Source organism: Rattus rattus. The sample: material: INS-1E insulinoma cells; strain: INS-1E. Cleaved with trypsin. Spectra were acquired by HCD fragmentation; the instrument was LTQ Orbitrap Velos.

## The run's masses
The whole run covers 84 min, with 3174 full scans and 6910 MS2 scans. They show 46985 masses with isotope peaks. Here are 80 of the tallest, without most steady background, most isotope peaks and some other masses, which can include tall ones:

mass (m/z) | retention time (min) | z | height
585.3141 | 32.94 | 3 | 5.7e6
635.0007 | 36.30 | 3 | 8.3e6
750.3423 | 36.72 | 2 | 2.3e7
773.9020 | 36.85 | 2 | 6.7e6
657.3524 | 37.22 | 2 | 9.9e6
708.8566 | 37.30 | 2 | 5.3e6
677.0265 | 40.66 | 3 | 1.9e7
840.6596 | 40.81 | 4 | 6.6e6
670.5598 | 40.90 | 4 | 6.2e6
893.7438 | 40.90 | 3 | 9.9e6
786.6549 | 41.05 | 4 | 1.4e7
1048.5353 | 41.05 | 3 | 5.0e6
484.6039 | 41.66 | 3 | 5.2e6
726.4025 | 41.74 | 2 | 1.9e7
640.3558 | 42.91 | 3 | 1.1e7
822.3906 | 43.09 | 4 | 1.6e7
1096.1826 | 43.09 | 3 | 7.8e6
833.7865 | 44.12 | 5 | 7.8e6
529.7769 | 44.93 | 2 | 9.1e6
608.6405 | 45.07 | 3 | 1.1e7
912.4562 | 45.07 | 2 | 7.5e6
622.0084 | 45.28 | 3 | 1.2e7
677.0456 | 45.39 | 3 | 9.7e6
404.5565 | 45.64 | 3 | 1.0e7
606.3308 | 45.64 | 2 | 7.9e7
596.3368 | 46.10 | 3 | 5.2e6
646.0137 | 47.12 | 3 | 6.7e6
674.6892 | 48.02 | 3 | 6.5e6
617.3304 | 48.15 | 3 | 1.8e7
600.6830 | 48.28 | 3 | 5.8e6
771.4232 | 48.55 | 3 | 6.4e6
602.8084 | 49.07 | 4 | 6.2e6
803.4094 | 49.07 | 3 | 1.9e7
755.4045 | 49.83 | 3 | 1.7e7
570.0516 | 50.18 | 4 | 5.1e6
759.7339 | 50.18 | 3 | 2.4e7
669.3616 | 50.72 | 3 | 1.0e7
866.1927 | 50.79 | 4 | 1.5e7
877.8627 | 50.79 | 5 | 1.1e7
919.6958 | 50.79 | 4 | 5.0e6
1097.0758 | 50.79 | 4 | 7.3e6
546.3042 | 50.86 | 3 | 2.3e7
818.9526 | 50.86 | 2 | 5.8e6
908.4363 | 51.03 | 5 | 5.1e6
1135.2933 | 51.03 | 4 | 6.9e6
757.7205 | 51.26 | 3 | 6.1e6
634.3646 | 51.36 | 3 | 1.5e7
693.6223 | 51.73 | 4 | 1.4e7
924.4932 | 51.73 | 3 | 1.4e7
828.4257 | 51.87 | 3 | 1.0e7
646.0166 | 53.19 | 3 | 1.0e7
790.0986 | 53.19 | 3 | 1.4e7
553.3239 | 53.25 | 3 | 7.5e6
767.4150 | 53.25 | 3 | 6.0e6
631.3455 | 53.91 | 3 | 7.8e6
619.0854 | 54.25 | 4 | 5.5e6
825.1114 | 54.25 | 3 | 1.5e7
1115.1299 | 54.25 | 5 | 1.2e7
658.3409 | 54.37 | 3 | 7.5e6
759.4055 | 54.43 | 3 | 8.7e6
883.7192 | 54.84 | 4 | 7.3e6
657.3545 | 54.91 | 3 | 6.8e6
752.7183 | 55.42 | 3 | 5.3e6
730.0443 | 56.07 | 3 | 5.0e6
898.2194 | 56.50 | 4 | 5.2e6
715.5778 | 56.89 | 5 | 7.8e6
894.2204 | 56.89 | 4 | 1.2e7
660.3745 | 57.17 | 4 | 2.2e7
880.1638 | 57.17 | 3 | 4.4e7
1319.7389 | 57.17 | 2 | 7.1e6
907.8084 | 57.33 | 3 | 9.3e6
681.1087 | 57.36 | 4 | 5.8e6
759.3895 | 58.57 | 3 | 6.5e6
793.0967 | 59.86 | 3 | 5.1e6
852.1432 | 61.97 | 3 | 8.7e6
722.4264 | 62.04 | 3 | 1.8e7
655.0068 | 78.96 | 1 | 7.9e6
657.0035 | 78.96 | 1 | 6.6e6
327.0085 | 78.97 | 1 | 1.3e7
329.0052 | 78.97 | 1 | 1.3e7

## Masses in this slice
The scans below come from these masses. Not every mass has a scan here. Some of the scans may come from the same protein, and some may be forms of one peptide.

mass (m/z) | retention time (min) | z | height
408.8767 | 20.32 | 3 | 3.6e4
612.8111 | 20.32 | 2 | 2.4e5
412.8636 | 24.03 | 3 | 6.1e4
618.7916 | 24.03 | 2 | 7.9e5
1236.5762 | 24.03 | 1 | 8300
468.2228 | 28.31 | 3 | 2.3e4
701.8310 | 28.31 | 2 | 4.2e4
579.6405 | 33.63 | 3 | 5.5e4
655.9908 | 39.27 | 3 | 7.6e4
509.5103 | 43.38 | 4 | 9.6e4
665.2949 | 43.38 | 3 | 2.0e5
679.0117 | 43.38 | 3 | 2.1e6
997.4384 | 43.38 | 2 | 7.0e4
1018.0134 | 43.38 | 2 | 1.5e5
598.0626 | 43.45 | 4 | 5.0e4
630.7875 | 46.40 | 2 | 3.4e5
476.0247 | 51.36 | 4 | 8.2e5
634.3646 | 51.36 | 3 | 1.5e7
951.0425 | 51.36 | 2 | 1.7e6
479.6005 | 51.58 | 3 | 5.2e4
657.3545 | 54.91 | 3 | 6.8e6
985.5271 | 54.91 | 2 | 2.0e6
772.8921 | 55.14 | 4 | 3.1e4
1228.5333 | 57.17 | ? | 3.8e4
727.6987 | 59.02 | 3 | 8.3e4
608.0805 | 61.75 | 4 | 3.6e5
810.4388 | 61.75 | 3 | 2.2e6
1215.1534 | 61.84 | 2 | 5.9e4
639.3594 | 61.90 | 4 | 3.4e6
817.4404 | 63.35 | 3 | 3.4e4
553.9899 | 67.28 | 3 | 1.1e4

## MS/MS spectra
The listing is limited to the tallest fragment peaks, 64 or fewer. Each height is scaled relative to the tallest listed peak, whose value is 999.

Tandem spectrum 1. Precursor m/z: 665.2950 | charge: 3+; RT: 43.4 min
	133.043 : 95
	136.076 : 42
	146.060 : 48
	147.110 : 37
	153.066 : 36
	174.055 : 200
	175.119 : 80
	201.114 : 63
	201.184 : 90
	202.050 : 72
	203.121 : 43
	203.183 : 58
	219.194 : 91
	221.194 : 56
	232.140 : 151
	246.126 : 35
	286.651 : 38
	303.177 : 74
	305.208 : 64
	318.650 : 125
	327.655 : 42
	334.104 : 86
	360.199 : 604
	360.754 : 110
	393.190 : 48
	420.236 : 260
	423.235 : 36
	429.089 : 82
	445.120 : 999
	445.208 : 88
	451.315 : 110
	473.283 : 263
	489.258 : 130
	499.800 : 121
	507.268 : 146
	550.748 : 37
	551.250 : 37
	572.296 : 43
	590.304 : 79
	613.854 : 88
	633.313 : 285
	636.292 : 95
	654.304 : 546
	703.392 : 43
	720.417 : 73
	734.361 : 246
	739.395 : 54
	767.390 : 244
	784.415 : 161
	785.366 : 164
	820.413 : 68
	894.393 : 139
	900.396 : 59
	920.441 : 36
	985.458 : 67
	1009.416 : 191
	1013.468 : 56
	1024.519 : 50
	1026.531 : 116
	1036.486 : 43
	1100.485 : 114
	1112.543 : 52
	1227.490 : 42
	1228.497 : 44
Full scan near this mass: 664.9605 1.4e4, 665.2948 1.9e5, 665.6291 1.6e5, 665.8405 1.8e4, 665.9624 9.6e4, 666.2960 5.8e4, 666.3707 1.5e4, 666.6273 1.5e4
Assignments: y4 (360.199) | b3 (654.304) | y6 (633.313) | y5 (473.283) | b1 (420.236) | y7 (734.361) | b4 (767.390) | y9 (1009.416) | y2 (232.140) | b2 (507.268) | y8 (894.393) | b2-H2O (489.258) | b6 (1100.485) | imm(C(cam)) (133.043) | b3-H2O (636.292) | int. W(+31.99)D (334.104) | y1 (175.119) | b3-CH4SO (590.304) | y3 (303.177) | b5 (985.458) | cleaved tag (305.208) | a4 (739.395) | y10 M+1 (1228.497) | b6-CH4SO (1036.486) | b4-CH4SO (703.392) | y10 (1227.490)
Proposed sequence: (+304.21)-DSM(+15.99)IW(+31.99)DC(+57.02)TC(+57.02)IGAGR
Estimated probability: 90%
Alternatives: none
Source protein: Fibronectin (Fn1, P04937, Rattus norvegicus)

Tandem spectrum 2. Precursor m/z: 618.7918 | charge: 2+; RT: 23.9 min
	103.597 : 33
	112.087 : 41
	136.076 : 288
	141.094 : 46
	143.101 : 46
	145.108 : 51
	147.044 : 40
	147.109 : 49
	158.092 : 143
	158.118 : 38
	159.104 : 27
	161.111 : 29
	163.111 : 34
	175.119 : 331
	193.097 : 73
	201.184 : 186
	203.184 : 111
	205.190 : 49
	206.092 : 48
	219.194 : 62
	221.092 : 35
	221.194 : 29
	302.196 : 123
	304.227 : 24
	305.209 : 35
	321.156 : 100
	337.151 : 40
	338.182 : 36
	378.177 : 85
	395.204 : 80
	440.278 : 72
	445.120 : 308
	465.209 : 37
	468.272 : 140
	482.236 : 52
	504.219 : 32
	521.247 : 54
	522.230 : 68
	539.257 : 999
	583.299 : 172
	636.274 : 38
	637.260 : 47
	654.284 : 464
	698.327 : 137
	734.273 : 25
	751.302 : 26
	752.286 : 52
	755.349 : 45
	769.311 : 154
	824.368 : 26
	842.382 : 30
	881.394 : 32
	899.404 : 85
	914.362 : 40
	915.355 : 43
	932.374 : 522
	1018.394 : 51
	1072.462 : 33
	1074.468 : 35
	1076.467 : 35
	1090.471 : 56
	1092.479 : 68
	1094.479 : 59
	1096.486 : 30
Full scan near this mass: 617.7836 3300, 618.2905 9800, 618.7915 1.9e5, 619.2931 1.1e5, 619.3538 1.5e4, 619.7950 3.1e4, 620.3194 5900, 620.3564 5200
Assignments: y5 (539.257) | y6 (654.284) | y1 (175.119) | imm(Y) (136.076) | b2 (583.299) | y7 (769.311) | y1-NH3 (158.092) | b1 (468.272) | b3 (698.327) | y2-NH3 (321.156) | b6 (899.404) | y3-NH3 (378.177) | y3 (395.204) | int. GY-CO (193.097) | a1 (440.278) | y5-NH3 (522.230) | y5-H2O (521.247) | y4 (482.236) | y7-NH3 (752.286) | y6-NH3 (637.260) | b4 (755.349) | imm(R-NH3) (112.087) | y6-H2O (636.274) | y4-NH3 (465.209) | y2 (338.182) | int. GY (221.092) | cleaved tag (305.209) | b6-H2O (881.394) | b5 (842.382) | y7-H2O (751.302) | b5-H2O (824.368)
Proposed sequence: (+304.21)-YDN(+0.98)GSGYR
Estimated probability: 99%
Alternatives: none
Source protein: ATP-dependent RNA helicase A (Dhx9, A0A8I6ABZ7, Rattus norvegicus)

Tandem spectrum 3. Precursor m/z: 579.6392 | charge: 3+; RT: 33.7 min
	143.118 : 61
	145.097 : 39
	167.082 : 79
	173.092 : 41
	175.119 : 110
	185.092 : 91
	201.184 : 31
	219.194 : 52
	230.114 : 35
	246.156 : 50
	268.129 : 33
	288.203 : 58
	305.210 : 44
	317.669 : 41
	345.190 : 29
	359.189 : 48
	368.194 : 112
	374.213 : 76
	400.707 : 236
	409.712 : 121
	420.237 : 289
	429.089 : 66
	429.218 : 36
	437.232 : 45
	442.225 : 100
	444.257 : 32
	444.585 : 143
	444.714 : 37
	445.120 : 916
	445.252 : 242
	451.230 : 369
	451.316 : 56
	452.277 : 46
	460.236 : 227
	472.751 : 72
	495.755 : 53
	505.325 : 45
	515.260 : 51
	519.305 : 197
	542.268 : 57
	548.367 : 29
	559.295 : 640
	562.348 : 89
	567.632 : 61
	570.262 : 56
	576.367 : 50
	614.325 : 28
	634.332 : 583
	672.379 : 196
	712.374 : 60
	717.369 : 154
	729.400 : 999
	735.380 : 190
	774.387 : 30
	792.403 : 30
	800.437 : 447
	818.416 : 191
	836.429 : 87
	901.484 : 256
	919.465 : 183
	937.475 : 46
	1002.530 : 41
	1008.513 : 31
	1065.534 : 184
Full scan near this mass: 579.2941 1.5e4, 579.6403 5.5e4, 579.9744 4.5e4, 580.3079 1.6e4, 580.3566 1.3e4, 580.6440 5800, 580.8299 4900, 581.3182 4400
Assignments: y7 (729.400) | y5 (559.295) | b3 (634.332) | y8 (800.437) | b1 (420.237) | y9 (901.484) | y4 (445.252) | b2 (519.305) | y6 (672.379) | b5-H2O (818.416) | b4 (735.380) | b8 (1065.534) | b6-H2O (919.465) | b4-H2O (717.369) | y1 (175.119) | b5 (836.429) | y3 (374.213) | y7-NH3 (712.374) | y5-NH3 (542.268) | y2 (246.156) | b6 (937.475) | cleaved tag (305.210) | int. TA (173.092) | y10 (1002.530) | int. TA-CO (145.097) | int. TAG (230.114) | b7 (1008.513)
Proposed sequence: (+304.21)-DVDTTTAGINAQAR
Estimated probability: 99%
Alternatives: none
Source protein: Rap associating with DIL domain (Radil, A0A8I5ZWZ1, Rattus norvegicus)

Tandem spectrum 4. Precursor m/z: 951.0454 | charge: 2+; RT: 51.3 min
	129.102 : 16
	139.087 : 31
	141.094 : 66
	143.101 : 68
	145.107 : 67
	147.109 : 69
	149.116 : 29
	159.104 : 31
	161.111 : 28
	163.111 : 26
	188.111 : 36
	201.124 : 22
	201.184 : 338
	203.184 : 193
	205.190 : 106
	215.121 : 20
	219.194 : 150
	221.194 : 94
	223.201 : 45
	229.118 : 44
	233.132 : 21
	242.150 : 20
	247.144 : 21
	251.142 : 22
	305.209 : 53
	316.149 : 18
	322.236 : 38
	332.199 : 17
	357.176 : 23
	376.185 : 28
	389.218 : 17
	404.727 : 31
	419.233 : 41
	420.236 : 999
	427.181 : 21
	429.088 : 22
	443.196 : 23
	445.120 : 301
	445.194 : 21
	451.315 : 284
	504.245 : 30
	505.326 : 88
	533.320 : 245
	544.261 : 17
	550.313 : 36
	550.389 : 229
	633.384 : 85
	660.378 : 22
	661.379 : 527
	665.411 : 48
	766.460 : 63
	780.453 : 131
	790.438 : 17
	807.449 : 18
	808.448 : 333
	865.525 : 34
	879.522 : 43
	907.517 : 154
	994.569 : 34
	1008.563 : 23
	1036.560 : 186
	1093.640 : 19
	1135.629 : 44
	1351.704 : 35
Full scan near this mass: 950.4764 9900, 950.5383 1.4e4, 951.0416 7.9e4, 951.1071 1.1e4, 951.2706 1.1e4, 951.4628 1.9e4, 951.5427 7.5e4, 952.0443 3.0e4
Assignments: b1 (420.236) | b3 (661.379) | b4 (808.448) | y1 (451.315) | b2 (533.320) | y2 (550.389) | b6 (1036.560) | b5 (907.517) | a4 (780.453) | a2 (505.326) | a3 (633.384) | y4 (766.460) | cleaved tag (305.209) | y3 (665.411) | int. VE (229.118) | b7 (1135.629) | a5 (879.522) | b9 (1351.704) | y6 (994.569) | y5 (865.525) | int. QFVE (504.245) | int. FVE (376.185) | a6 (1008.563) | int. VT (201.124) | int. EVTD (445.194) | int. FV (247.144) | int. LQ (242.150) | y7 (1093.640) | int. VTD (316.149) | int. LQF (389.218) | b4-H2O (790.438)
Proposed sequence: (+304.21)-DLQFVEVTDVK(+304.21)
Estimated probability: 99%
Alternatives: none
Source protein: Fibronectin (Fn1, P04937, Rattus norvegicus)

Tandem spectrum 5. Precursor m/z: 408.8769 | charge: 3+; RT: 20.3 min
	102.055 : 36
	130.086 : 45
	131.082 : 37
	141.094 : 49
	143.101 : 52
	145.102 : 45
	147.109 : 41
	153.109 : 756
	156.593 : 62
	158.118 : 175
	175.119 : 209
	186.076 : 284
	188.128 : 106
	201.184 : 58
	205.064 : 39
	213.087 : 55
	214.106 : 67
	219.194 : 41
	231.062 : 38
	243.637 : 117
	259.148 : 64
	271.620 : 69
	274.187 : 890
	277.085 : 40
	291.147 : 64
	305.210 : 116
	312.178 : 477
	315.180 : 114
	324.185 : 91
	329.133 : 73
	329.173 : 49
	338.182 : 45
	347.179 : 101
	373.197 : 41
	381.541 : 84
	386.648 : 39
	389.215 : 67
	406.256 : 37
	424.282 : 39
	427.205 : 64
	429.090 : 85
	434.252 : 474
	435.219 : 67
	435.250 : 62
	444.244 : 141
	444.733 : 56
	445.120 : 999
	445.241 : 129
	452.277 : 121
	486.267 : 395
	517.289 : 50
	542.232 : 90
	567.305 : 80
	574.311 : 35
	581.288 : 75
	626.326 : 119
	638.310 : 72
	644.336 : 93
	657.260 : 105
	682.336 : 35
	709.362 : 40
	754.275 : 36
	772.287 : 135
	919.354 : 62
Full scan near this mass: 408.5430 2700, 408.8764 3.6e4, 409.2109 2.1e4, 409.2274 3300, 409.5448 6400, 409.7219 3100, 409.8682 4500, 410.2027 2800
Assignments: y2 (274.187) | b1 (434.252) | y4 (486.267) | y1 (175.119) | y6-H2O (626.326) | y4^2 (243.637) | cleaved tag (305.210) | y6 (644.336) | b2 (581.288) | b3 (638.310) | y3 (389.215) | b1 M+1 (435.250) | b2-CH4SO (517.289) | a1 (406.256) | imm(E) (102.055) | b3-CH4SO (574.311)
Proposed sequence: (+304.21)-EM(+15.99)GTPDVR
Estimated probability: 99%
Alternatives: none
Source protein: Large ribosomal subunit protein eL31 (Rpl31, P62902, Rattus norvegicus)
Probable second peptide in the scan: (+304.21)-FDDDDHR (3+, m/z 408.52): y2 (312.178) | y3 (427.205) | y4 (542.232) | b2 (567.305) | y5 (657.260) | b3 (682.336) | y6 (772.287)

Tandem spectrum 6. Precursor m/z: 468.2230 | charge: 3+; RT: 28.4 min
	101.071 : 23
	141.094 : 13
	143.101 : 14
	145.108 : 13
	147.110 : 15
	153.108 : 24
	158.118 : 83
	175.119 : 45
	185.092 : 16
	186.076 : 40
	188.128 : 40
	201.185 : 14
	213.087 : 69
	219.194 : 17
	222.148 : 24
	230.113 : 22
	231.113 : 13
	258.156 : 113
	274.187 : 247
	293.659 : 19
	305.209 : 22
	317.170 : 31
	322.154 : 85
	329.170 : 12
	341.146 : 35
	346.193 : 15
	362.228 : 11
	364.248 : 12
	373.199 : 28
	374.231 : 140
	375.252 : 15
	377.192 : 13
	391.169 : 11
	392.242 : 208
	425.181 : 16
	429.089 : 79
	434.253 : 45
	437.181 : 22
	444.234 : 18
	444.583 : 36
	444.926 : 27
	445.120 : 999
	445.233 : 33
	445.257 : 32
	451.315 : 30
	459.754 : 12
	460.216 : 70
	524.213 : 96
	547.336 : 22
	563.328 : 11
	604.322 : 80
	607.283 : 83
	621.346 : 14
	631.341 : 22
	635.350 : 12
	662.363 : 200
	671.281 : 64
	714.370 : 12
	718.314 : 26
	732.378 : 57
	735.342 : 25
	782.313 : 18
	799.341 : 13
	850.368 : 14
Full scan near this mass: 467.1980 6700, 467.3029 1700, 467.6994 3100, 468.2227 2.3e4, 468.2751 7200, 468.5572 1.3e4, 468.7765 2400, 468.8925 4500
Assignments: b1 (392.242) | y2-CH4SO (258.156) | y4 (524.213) | y2 (322.154) | y5-CH4SO (607.283) | b3 (604.322) | y4-CH4SO (460.216) | y5 (671.281) | b4 (732.378) | y1 (175.119) | y6-CH4SO (735.342) | imm(Q) (101.071) | y3 (437.181) | cleaved tag (305.209) | y6-NH3 (782.313) | y7-CH4SO (850.368) | y6 (799.341) | a1 (364.248) | b4-H2O (714.370) | y6-H2O^2 (391.169)
Proposed sequence: (+304.21)-SPDQFSDM(+15.99)R
Estimated probability: 99%
Alternatives: none
Source protein: LIM domain 7 (Lmo7, A0ABK0LP56, Rattus norvegicus)

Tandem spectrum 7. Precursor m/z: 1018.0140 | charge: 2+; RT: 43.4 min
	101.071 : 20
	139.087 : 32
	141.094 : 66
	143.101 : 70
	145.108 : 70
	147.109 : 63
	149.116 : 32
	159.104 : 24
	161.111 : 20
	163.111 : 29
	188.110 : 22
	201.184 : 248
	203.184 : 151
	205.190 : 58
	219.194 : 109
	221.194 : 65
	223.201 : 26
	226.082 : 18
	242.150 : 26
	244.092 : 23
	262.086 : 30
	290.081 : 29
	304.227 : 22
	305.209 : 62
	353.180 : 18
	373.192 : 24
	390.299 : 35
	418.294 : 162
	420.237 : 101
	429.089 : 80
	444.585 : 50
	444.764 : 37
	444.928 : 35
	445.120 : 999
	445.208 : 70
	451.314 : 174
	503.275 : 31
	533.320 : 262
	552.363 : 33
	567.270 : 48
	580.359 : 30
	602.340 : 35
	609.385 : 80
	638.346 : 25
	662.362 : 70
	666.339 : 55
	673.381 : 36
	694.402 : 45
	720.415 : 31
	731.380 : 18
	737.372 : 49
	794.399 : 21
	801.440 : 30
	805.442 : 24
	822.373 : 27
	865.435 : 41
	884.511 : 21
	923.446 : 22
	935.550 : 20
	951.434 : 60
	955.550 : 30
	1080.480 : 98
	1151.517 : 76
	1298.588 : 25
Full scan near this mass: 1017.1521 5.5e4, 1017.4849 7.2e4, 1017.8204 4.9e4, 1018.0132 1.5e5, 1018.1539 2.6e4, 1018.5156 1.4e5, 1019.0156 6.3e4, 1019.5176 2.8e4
Assignments: b2 (533.320) | y1 (451.314) | b1 (418.294) | b6 (1080.480) | y3 (609.385) | b7 (1151.517) | b3 (662.362) | cleaved tag (305.209) | b5 (951.434) | a1 (390.299) | y2 (552.363) | y4-NH3 (720.415) | y6 (955.550) | b8 (1298.588) | a5 (923.446) | y5 (884.511) | imm(Q) (101.071)
Proposed sequence: (+304.21)-LDEC(+57.02)EEAFQGTK(+304.21)
Estimated probability: 99%
Alternatives: none
Source protein: Proteasome activator complex subunit 3 (Psme3, F7EVD4, Rattus norvegicus)

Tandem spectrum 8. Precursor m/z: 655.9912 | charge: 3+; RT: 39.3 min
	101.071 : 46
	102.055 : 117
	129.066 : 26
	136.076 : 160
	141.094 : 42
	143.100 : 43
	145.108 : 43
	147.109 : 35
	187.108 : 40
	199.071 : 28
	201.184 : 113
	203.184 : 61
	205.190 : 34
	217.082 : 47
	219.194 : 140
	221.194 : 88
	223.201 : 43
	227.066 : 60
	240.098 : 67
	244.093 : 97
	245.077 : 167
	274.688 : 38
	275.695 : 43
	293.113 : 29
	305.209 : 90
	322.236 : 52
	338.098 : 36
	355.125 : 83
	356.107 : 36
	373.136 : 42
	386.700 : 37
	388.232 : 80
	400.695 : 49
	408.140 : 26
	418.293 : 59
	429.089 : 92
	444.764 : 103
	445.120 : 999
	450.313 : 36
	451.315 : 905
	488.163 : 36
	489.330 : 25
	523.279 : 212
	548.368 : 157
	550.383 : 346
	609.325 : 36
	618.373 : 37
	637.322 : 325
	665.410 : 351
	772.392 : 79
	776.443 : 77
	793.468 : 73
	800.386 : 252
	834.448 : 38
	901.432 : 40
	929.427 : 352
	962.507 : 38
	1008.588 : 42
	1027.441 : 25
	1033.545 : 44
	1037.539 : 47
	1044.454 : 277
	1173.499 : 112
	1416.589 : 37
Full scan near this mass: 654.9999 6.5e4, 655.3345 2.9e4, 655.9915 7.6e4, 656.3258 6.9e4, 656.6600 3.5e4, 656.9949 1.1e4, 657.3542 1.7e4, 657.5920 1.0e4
Assignments: y1 (451.315) | b4 (929.427) | y3 (665.410) | y2 (550.383) | b2 (637.322) | b5 (1044.454) | b3 (800.386) | b1 (523.279) | int. ED (245.077) | imm(Y) (136.076) | imm(E) (102.055) | b6 (1173.499) | int. QD (244.093) | cleaved tag (305.209) | int. DEQ-H2O (355.125) | y4-H2O^2 (388.232) | a3 (772.392) | y4-NH3 (776.443) | y4 (793.468) | int. ED-H2O (227.066) | int. ED-CO (217.082) | y6 (1037.539) | imm(Q) (101.071) | y2^2 (275.695) | int. DEQ (373.136) | a4 (901.432) | b8 (1416.589) | int. DEQD (488.163) | a2 (609.325) | int. YE (293.113) | int. YED (408.140)
Proposed sequence: (+304.21)-W(+31.99)NYEDEQDVK(+304.21)
Estimated probability: 90%
Alternatives: none
Source protein: Glucosidase, alpha; neutral C (Ganc, D4A7G5, Rattus norvegicus)

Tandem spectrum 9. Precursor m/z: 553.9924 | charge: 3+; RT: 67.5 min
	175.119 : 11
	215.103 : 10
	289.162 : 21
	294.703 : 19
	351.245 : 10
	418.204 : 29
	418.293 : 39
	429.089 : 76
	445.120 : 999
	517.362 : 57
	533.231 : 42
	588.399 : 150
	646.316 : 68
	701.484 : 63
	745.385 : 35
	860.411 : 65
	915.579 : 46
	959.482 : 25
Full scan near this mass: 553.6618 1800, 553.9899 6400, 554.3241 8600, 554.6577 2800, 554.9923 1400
Assignments: b3 (588.399) | y5 (646.316) | y7 (860.411) | b4 (701.484) | b2 (517.362) | b6 (915.579) | y4 (533.231) | b1 (418.293) | y6 (745.385) | y3 (418.204) | y8 (959.482) | y2 (289.162) | y1 (175.119)
Proposed sequence: (+304.21)-LVAIVDVIDQ(+0.98)NR
Estimated probability: 70%
Alternatives: (+304.21)-LVAIVDVIDQN(+0.98)R (confidence 30%)
Source protein: Large ribosomal subunit protein eL14 (Rpl14, Q63507, Rattus norvegicus)

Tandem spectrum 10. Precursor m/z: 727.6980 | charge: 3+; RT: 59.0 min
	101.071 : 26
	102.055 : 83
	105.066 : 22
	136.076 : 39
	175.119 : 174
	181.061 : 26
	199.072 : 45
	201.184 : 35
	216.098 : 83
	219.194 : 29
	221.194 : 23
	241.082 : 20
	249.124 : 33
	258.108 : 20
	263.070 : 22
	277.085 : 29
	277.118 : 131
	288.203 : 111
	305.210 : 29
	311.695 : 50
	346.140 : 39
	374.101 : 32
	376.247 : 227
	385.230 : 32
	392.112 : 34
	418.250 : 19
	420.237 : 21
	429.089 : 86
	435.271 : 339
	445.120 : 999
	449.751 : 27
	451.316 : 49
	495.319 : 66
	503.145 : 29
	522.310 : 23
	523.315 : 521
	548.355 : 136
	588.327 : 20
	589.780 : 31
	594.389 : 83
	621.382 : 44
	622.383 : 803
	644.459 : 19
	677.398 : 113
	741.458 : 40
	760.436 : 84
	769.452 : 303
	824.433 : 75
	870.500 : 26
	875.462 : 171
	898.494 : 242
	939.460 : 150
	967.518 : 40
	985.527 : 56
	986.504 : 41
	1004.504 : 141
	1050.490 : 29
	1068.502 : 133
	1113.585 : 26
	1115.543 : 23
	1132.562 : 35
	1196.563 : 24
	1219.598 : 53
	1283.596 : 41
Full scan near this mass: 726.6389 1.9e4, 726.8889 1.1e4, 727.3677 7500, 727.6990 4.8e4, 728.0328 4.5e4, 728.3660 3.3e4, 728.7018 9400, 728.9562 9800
Assignments: b3 (622.383) | b2 (523.315) | y3 (435.271) | b4 (769.452) | b5 (898.494) | b1 (376.247) | y1 (175.119) | y7-CH4SO (875.462) | y7 (939.460) | y8-CH4SO (1004.504) | y4 (548.355) | y8 (1068.502) | int. FE (277.118) | y5 (677.398) | y2 (288.203) | y6-CH4SO (760.436) | imm(E) (102.055) | int. SQ (216.098) | a3 (594.389) | y6 (824.433) | a2 (495.319) | b6 (985.527) | y10-CH4SO (1219.598) | y10 (1283.596) | b6-H2O (967.518) | a4 (741.458) | y9-CH4SO (1132.562) | int. EDM(+15.99) (392.112) | int. FE-CO (249.124) | int. EDM(+15.99)-H2O (374.101) | y9-H2O^2 (589.780) | int. M(+15.99)E (277.085) | cleaved tag (305.210) | y8-H2O (1050.490) | b7 (1113.585) | imm(Q) (101.071) | a5 (870.500) | y9 (1196.563) | int. DM(+15.99) (263.070) | int. QE (258.108) | y3-NH3 (418.250)
Proposed sequence: (+304.21)-AFVFESQEDM(+15.99)EIFLR
Estimated probability: 99%
Alternatives: none
Source protein: Structural maintenance of chromosomes protein 5 (Smc5, A0ABK0LTW9, Rattus norvegicus)

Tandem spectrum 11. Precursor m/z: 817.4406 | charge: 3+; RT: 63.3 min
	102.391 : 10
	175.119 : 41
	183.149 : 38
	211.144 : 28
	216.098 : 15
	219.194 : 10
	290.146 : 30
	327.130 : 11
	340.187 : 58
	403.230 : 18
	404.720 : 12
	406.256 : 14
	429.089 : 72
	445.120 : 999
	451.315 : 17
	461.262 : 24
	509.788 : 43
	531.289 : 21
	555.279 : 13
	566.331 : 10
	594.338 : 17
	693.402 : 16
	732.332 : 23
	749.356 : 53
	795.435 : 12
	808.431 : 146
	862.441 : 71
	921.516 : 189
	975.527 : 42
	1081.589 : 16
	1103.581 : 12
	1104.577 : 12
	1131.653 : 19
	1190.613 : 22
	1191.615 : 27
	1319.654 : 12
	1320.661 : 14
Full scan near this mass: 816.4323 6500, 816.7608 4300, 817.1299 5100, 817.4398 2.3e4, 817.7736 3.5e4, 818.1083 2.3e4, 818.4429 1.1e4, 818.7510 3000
Assignments: b6 (921.516) | b5 (808.431) | y6 (862.441) | int. PIE (340.187) | y5 (749.356) | y7 (975.527) | y1 (175.119) | y2 (290.146) | y9 M+1 (1191.615) | y5-NH3 (732.332) | y9 (1190.613) | y4 (531.289) | b8 (1131.653) | y3 (403.230) | b3 (594.338) | b4 (693.402) | b1 (406.256) | y10 M+1 (1320.661) | int. PIESQ (555.279) | y10 (1319.654) | y8 M+1 (1104.577) | y8 (1103.581)
Proposed sequence: (+304.21)-TSTVDLPIESQLLW(+31.99)QLDR
Estimated probability: 90%
Alternatives: none
Source protein: Heat shock 70 kDa protein 4 (Hspa4, O88600, Rattus norvegicus)

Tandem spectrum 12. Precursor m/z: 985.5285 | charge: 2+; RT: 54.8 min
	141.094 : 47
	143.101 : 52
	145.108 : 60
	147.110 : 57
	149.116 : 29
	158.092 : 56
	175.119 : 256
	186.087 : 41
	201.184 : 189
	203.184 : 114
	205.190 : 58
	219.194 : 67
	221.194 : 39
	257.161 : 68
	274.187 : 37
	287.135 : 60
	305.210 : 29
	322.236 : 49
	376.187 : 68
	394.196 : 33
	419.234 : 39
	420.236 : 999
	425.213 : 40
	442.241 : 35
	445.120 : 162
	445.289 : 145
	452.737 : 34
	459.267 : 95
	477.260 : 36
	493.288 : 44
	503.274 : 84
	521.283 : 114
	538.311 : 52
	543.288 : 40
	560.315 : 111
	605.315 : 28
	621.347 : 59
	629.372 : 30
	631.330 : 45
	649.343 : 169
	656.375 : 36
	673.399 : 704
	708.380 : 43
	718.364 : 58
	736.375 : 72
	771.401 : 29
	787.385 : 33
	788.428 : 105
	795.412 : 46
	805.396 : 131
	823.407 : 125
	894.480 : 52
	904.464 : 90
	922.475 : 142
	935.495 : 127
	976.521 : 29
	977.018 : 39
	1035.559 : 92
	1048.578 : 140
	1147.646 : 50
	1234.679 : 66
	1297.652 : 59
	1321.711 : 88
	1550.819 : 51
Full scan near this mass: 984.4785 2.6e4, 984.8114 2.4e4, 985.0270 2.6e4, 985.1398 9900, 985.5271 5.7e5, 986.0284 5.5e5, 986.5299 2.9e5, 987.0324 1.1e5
Assignments: b1 (420.236) | y6 (673.399) | y1 (175.119) | b3 (649.343) | b6 (922.475) | y9 (1048.578) | b5-H2O (805.396) | y8 (935.495) | b5 (823.407) | b2 (521.283) | y5 (560.315) | y7 (788.428) | y4 (459.267) | b7 (1035.559) | b6-H2O (904.464) | y12 (1321.711) | b2-H2O (503.274) | b4 (736.375) | y2-NH3 (257.161) | int. LFD (376.187) | y11 (1234.679) | int. TGQ (287.135) | b9 (1297.652) | a3 (621.347) | b4-H2O (718.364) | y1-NH3 (158.092) | a6 (894.480) | y14 (1550.819) | y10 (1147.646) | a5 (795.412) | b3-H2O (631.330) | a2 (493.288) | a4 (708.380) | int. GQ (186.087) | y5-NH3 (543.288) | parent-NH3^2 (977.018) | y2 (274.187) | y6-NH3 (656.375) | y4-NH3 (442.241) | parent-H2O^2 (976.521) | cleaved tag (305.210) | y7-NH3 (771.401)
Proposed sequence: (+304.21)-DTQSSVLFDITGQVR
Estimated probability: 99%
Alternatives: none
Source protein: Major vault protein (Mvp, Q62667, Rattus norvegicus)

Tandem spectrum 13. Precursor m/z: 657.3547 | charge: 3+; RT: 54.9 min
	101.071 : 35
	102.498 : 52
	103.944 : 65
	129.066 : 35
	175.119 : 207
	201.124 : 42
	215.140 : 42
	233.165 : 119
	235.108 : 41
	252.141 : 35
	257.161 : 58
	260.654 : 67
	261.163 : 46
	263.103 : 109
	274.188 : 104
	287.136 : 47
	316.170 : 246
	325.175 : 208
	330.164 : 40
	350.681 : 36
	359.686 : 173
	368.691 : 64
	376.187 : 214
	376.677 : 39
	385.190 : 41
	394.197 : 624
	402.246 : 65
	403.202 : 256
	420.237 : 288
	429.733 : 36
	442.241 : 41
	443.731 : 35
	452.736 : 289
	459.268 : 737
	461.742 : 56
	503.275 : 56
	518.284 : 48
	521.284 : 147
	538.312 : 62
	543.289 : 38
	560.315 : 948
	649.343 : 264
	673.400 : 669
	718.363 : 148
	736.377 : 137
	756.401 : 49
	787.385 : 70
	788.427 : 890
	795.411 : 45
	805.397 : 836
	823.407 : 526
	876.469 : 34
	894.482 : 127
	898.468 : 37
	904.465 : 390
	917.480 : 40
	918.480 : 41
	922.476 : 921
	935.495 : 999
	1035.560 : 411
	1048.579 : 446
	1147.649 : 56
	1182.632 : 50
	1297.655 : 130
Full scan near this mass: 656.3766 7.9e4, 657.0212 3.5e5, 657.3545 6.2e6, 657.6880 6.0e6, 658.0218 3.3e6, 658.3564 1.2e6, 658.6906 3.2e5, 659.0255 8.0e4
Same neutral mass as scan 12, at another charge and at about the same time. The peaks in common include scan 12's y2, y4, y5, y6, y7, y8, y9 and y10.
Assignments: y8 (935.495) | y5 (560.315) | b6 (922.476) | y7 (788.427) | b5-H2O (805.397) | y4 (459.268) | y6 (673.400) | b5 (823.407) | y9 (1048.579) | b7 (1035.560) | b6-H2O (904.465) | b1 (420.237) | b3 (649.343) | int. LFD (376.187) | y1 (175.119) | b4-H2O (718.363) | b2 (521.284) | b4 (736.377) | b9 (1297.655) | a6 (894.482) | int. LF-CO (233.165) | int. FD (263.103) | y2 (274.188) | y3 (402.246) | y2-NH3 (257.161) | b2-H2O (503.275) | y10 (1147.649) | b8 (1182.632) | int. TGQ (287.136) | int. LF (261.163) | a5 (795.411) | int. IT (215.140) | y4-NH3 (442.241) | y8-H2O M+1 (918.480) | int. FD-CO (235.108) | int. DIT (330.164) | y8-H2O (917.480) | y5-NH3 (543.289) | imm(Q) (101.071)
Proposed sequence: (+304.21)-DTQSSVLFDITGQVR
Estimated probability: 99%
Alternatives: none
Source protein: Major vault protein (Mvp, Q62667, Rattus norvegicus)

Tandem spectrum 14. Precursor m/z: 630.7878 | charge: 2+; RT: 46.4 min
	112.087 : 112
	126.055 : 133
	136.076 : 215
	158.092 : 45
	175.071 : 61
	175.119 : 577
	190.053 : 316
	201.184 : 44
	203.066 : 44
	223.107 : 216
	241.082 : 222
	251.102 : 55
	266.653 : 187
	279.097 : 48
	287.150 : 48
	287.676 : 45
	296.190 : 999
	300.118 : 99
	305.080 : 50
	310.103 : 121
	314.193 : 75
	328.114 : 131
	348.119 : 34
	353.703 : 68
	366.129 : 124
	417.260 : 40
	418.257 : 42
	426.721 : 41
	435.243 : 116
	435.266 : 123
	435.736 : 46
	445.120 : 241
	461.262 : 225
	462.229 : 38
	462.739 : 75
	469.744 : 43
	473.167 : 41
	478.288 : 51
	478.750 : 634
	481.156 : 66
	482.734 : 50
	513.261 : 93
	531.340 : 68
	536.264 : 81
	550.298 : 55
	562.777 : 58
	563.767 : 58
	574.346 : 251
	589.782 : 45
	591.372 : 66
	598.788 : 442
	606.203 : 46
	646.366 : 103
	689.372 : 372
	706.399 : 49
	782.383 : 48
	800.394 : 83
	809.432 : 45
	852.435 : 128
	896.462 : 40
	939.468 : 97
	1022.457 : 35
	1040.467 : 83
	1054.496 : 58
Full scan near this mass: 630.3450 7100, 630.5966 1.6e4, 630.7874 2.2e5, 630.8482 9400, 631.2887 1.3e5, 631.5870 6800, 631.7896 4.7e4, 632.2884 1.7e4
Assignments: y4^2 (296.190) | y7^2 (478.750) | y1 (175.119) | parent-CH4SO^2 (598.788) | y5-NH3 (689.372) | b1 (190.053) | y4-NH3 (574.346) | y3-NH3 (461.262) | b2-CH4SO (241.082) | int. SY-CO (223.107) | imm(Y) (136.076) | b3-CH4SO (328.114) | y6-NH3 (852.435) | int. DSY (366.129) | imm(R-NH3) (112.087) | y7-NH3 (939.468) | y8^2 (536.264) | y2-NH3 (314.193) | y5^2 (353.703) | int. DSYD (481.156) | y4 (591.372) | int. DS-CO (175.071) | y8-NH3 (1054.496) | int. SY (251.102) | y3 (478.288) | b2 (305.080) | y5 (706.399) | int. YD (279.097) | b5-CH4SO (606.203) | y4-NH3^2 (287.676) | y1-NH3 (158.092) | int. DS (203.066) | y7-H2O^2 (469.744) | y6-NH3^2 (426.721) | int. LFR (417.260) | b8-CH4SO (1022.457) | int. DSY-H2O (348.119)
Proposed sequence: (+42.01)-M(+15.99)DSYDLFRR
Estimated probability: 95%
Alternatives: none
Source protein: Probable ATP-dependent RNA helicase DDX52 (Ddx52, Q99PT0, Rattus norvegicus)

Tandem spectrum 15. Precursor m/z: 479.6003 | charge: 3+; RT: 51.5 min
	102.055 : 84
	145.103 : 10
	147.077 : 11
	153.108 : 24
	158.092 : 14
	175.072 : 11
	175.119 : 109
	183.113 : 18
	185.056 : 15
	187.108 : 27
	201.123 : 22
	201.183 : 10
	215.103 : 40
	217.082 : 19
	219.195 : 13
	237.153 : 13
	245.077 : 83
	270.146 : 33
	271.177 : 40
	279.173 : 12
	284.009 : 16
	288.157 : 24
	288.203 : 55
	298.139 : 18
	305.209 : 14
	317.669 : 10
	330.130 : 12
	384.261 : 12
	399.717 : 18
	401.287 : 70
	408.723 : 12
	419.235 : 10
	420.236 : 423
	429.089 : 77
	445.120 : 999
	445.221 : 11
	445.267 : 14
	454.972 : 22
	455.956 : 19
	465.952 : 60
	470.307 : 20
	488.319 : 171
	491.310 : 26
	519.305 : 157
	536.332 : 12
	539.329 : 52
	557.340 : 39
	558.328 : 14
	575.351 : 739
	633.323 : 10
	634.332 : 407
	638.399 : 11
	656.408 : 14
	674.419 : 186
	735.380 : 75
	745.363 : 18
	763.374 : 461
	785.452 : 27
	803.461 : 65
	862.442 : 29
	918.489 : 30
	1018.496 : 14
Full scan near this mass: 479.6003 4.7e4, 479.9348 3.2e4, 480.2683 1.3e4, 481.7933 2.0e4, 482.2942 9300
Assignments: y5 (575.351) | b4 (763.374) | b1 (420.236) | b3 (634.332) | y6 (674.419) | y4 (488.319) | b2 (519.305) | y1 (175.119) | imm(E) (102.055) | int. DE (245.077) | a4 (735.380) | y3 (401.287) | y7 (803.461) | y2 (288.203) | y2-NH3 (271.177) | int. VD (215.103) | y5-H2O (557.340) | int. SSL-H2O (270.146) | y8 (918.489) | b5 (862.442) | int. VS (187.108) | y7-H2O (785.452) | a2 (491.310) | int. SSL (288.157) | int. SL (201.123) | y4-H2O (470.307) | int. DE-CO (217.082) | b4-H2O (745.363) | int. SL-H2O (183.113) | y6-H2O (656.408) | b7-H2O (1018.496) | cleaved tag (305.209) | y1-NH3 (158.092) | y5-NH3 (558.328) | y3-NH3 (384.261) | y5-H2O^2 (279.173) | int. SS (175.072) | int. SS-CO (147.077)
Proposed sequence: (+304.21)-DVDEVSSLLR
Estimated probability: 99%
Alternatives: none
Source protein: T-complex protein 1 subunit theta (Cct8, D4ACB8, Rattus norvegicus)

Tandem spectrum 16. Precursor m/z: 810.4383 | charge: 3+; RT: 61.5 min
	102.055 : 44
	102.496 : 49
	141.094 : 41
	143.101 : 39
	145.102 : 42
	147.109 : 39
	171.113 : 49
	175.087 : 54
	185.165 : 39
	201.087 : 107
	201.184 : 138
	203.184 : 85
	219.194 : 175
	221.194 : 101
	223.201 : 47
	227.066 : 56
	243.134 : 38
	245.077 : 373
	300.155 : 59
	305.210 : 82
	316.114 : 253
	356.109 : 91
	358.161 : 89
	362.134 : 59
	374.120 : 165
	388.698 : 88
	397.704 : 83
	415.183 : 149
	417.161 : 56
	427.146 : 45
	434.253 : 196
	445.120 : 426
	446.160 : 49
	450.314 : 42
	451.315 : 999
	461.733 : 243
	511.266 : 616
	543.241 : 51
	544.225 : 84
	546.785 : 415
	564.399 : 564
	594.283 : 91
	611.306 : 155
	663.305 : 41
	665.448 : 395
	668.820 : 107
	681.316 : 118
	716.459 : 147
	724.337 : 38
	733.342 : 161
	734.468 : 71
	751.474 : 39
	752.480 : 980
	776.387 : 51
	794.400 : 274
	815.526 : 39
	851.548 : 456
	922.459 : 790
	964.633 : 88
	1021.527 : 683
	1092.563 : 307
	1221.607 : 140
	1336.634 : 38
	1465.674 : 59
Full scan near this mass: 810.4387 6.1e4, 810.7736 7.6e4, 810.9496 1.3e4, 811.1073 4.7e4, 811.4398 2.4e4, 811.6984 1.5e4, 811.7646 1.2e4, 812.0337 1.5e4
Assignments: y1 (451.315) | y4 (752.480) | b5 (922.459) | b6 (1021.527) | y2 (564.399) | y5 (851.548) | y3 (665.448) | int. ED (245.077) | b7 (1092.563) | b4 (794.400) | int. AED (316.114) | b1 (434.253) | int. EDE (374.120) | int. VAED (415.183) | b8 (1221.607) | b3 (681.316) | int. AE (201.087) | int. EDE-H2O (356.109) | b2 (594.283) | int. DEL (358.161) | y6 (964.633) | cleaved tag (305.210) | y4-H2O (734.468) | b10 (1465.674) | int. VAE (300.155) | int. ED-H2O (227.066) | b4-H2O (776.387) | int. VA (171.113) | imm(E) (102.055) | b3-H2O (663.305) | int. EL (243.134) | b9 (1336.634)
Proposed sequence: (+304.21)-EC(+57.02)SLQVAEDELVSTLK(+304.21)
Estimated probability: 99%
Alternatives: none
Source protein: Ubiquitin-like protein 4A (Ubl4a, B2GV38, Rattus norvegicus)

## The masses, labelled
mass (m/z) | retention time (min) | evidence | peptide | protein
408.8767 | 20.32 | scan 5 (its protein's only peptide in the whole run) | (+304.21)-EM(+15.99)GTPDVR | Rpl31 (rests on one peptide)
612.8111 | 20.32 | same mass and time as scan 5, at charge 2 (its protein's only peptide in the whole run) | (+304.21)-EM(+15.99)GTPDVR | Rpl31 (rests on one peptide)
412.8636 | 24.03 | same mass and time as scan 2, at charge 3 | (+304.21)-YDN(+0.98)GSGYR | Dhx9
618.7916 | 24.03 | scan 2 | (+304.21)-YDN(+0.98)GSGYR | Dhx9
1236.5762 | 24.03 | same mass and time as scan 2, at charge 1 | (+304.21)-YDN(+0.98)GSGYR | Dhx9
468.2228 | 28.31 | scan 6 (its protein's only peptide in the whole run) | (+304.21)-SPDQFSDM(+15.99)R | Lmo7 (rests on one peptide)
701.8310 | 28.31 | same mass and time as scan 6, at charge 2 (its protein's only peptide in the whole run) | (+304.21)-SPDQFSDM(+15.99)R | Lmo7 (rests on one peptide)
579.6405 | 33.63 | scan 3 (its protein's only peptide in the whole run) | (+304.21)-DVDTTTAGINAQAR | Radil (rests on one peptide)
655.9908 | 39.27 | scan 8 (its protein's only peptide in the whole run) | (+304.21)-W(+31.99)NYEDEQDVK(+304.21) | Ganc (rests on one peptide)
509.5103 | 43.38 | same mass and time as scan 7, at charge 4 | (+304.21)-LDEC(+57.02)EEAFQGTK(+304.21) | Psme3
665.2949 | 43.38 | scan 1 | (+304.21)-DSM(+15.99)IW(+31.99)DC(+57.02)TC(+57.02)IGAGR | Fn1
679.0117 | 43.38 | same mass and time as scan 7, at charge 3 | (+304.21)-LDEC(+57.02)EEAFQGTK(+304.21) | Psme3
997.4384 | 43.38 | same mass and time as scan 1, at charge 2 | (+304.21)-DSM(+15.99)IW(+31.99)DC(+57.02)TC(+57.02)IGAGR | Fn1
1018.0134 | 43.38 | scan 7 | (+304.21)-LDEC(+57.02)EEAFQGTK(+304.21) | Psme3
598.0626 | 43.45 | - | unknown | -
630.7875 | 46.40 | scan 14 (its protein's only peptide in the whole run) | (+42.01)-M(+15.99)DSYDLFRR | Ddx52 (rests on one peptide)
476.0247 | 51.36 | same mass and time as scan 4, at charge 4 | (+304.21)-DLQFVEVTDVK(+304.21) | Fn1
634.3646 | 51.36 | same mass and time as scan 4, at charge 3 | (+304.21)-DLQFVEVTDVK(+304.21) | Fn1
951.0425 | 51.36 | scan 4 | (+304.21)-DLQFVEVTDVK(+304.21) | Fn1
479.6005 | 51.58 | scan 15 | (+304.21)-DVDEVSSLLR | Cct8
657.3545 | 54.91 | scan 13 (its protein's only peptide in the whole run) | (+304.21)-DTQSSVLFDITGQVR | Mvp (rests on one peptide)
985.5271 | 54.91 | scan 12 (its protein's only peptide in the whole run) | (+304.21)-DTQSSVLFDITGQVR | Mvp (rests on one peptide)
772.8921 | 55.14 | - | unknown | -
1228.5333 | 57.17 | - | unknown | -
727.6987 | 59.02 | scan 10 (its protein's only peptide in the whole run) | (+304.21)-AFVFESQEDM(+15.99)EIFLR | Smc5 (rests on one peptide)
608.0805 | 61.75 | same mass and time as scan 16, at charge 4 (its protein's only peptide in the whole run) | (+304.21)-EC(+57.02)SLQVAEDELVSTLK(+304.21) | Ubl4a (rests on one peptide)
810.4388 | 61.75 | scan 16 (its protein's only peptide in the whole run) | (+304.21)-EC(+57.02)SLQVAEDELVSTLK(+304.21) | Ubl4a (rests on one peptide)
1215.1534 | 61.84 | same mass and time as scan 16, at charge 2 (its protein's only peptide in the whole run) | (+304.21)-EC(+57.02)SLQVAEDELVSTLK(+304.21) | Ubl4a (rests on one peptide)
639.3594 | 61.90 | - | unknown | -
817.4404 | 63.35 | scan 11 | (+304.21)-TSTVDLPIESQLLW(+31.99)QLDR | Hspa4
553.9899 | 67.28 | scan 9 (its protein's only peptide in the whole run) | (+304.21)-LVAIVDVIDQ(+0.98)NR (site uncertain) | Rpl14 (rests on one peptide)

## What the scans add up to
- Scans 1 and 4: 2 peptides of Fibronectin (Fn1, P04937, Rattus norvegicus). These scans cover residues 118-131 and 911-921 of its 2477 residues.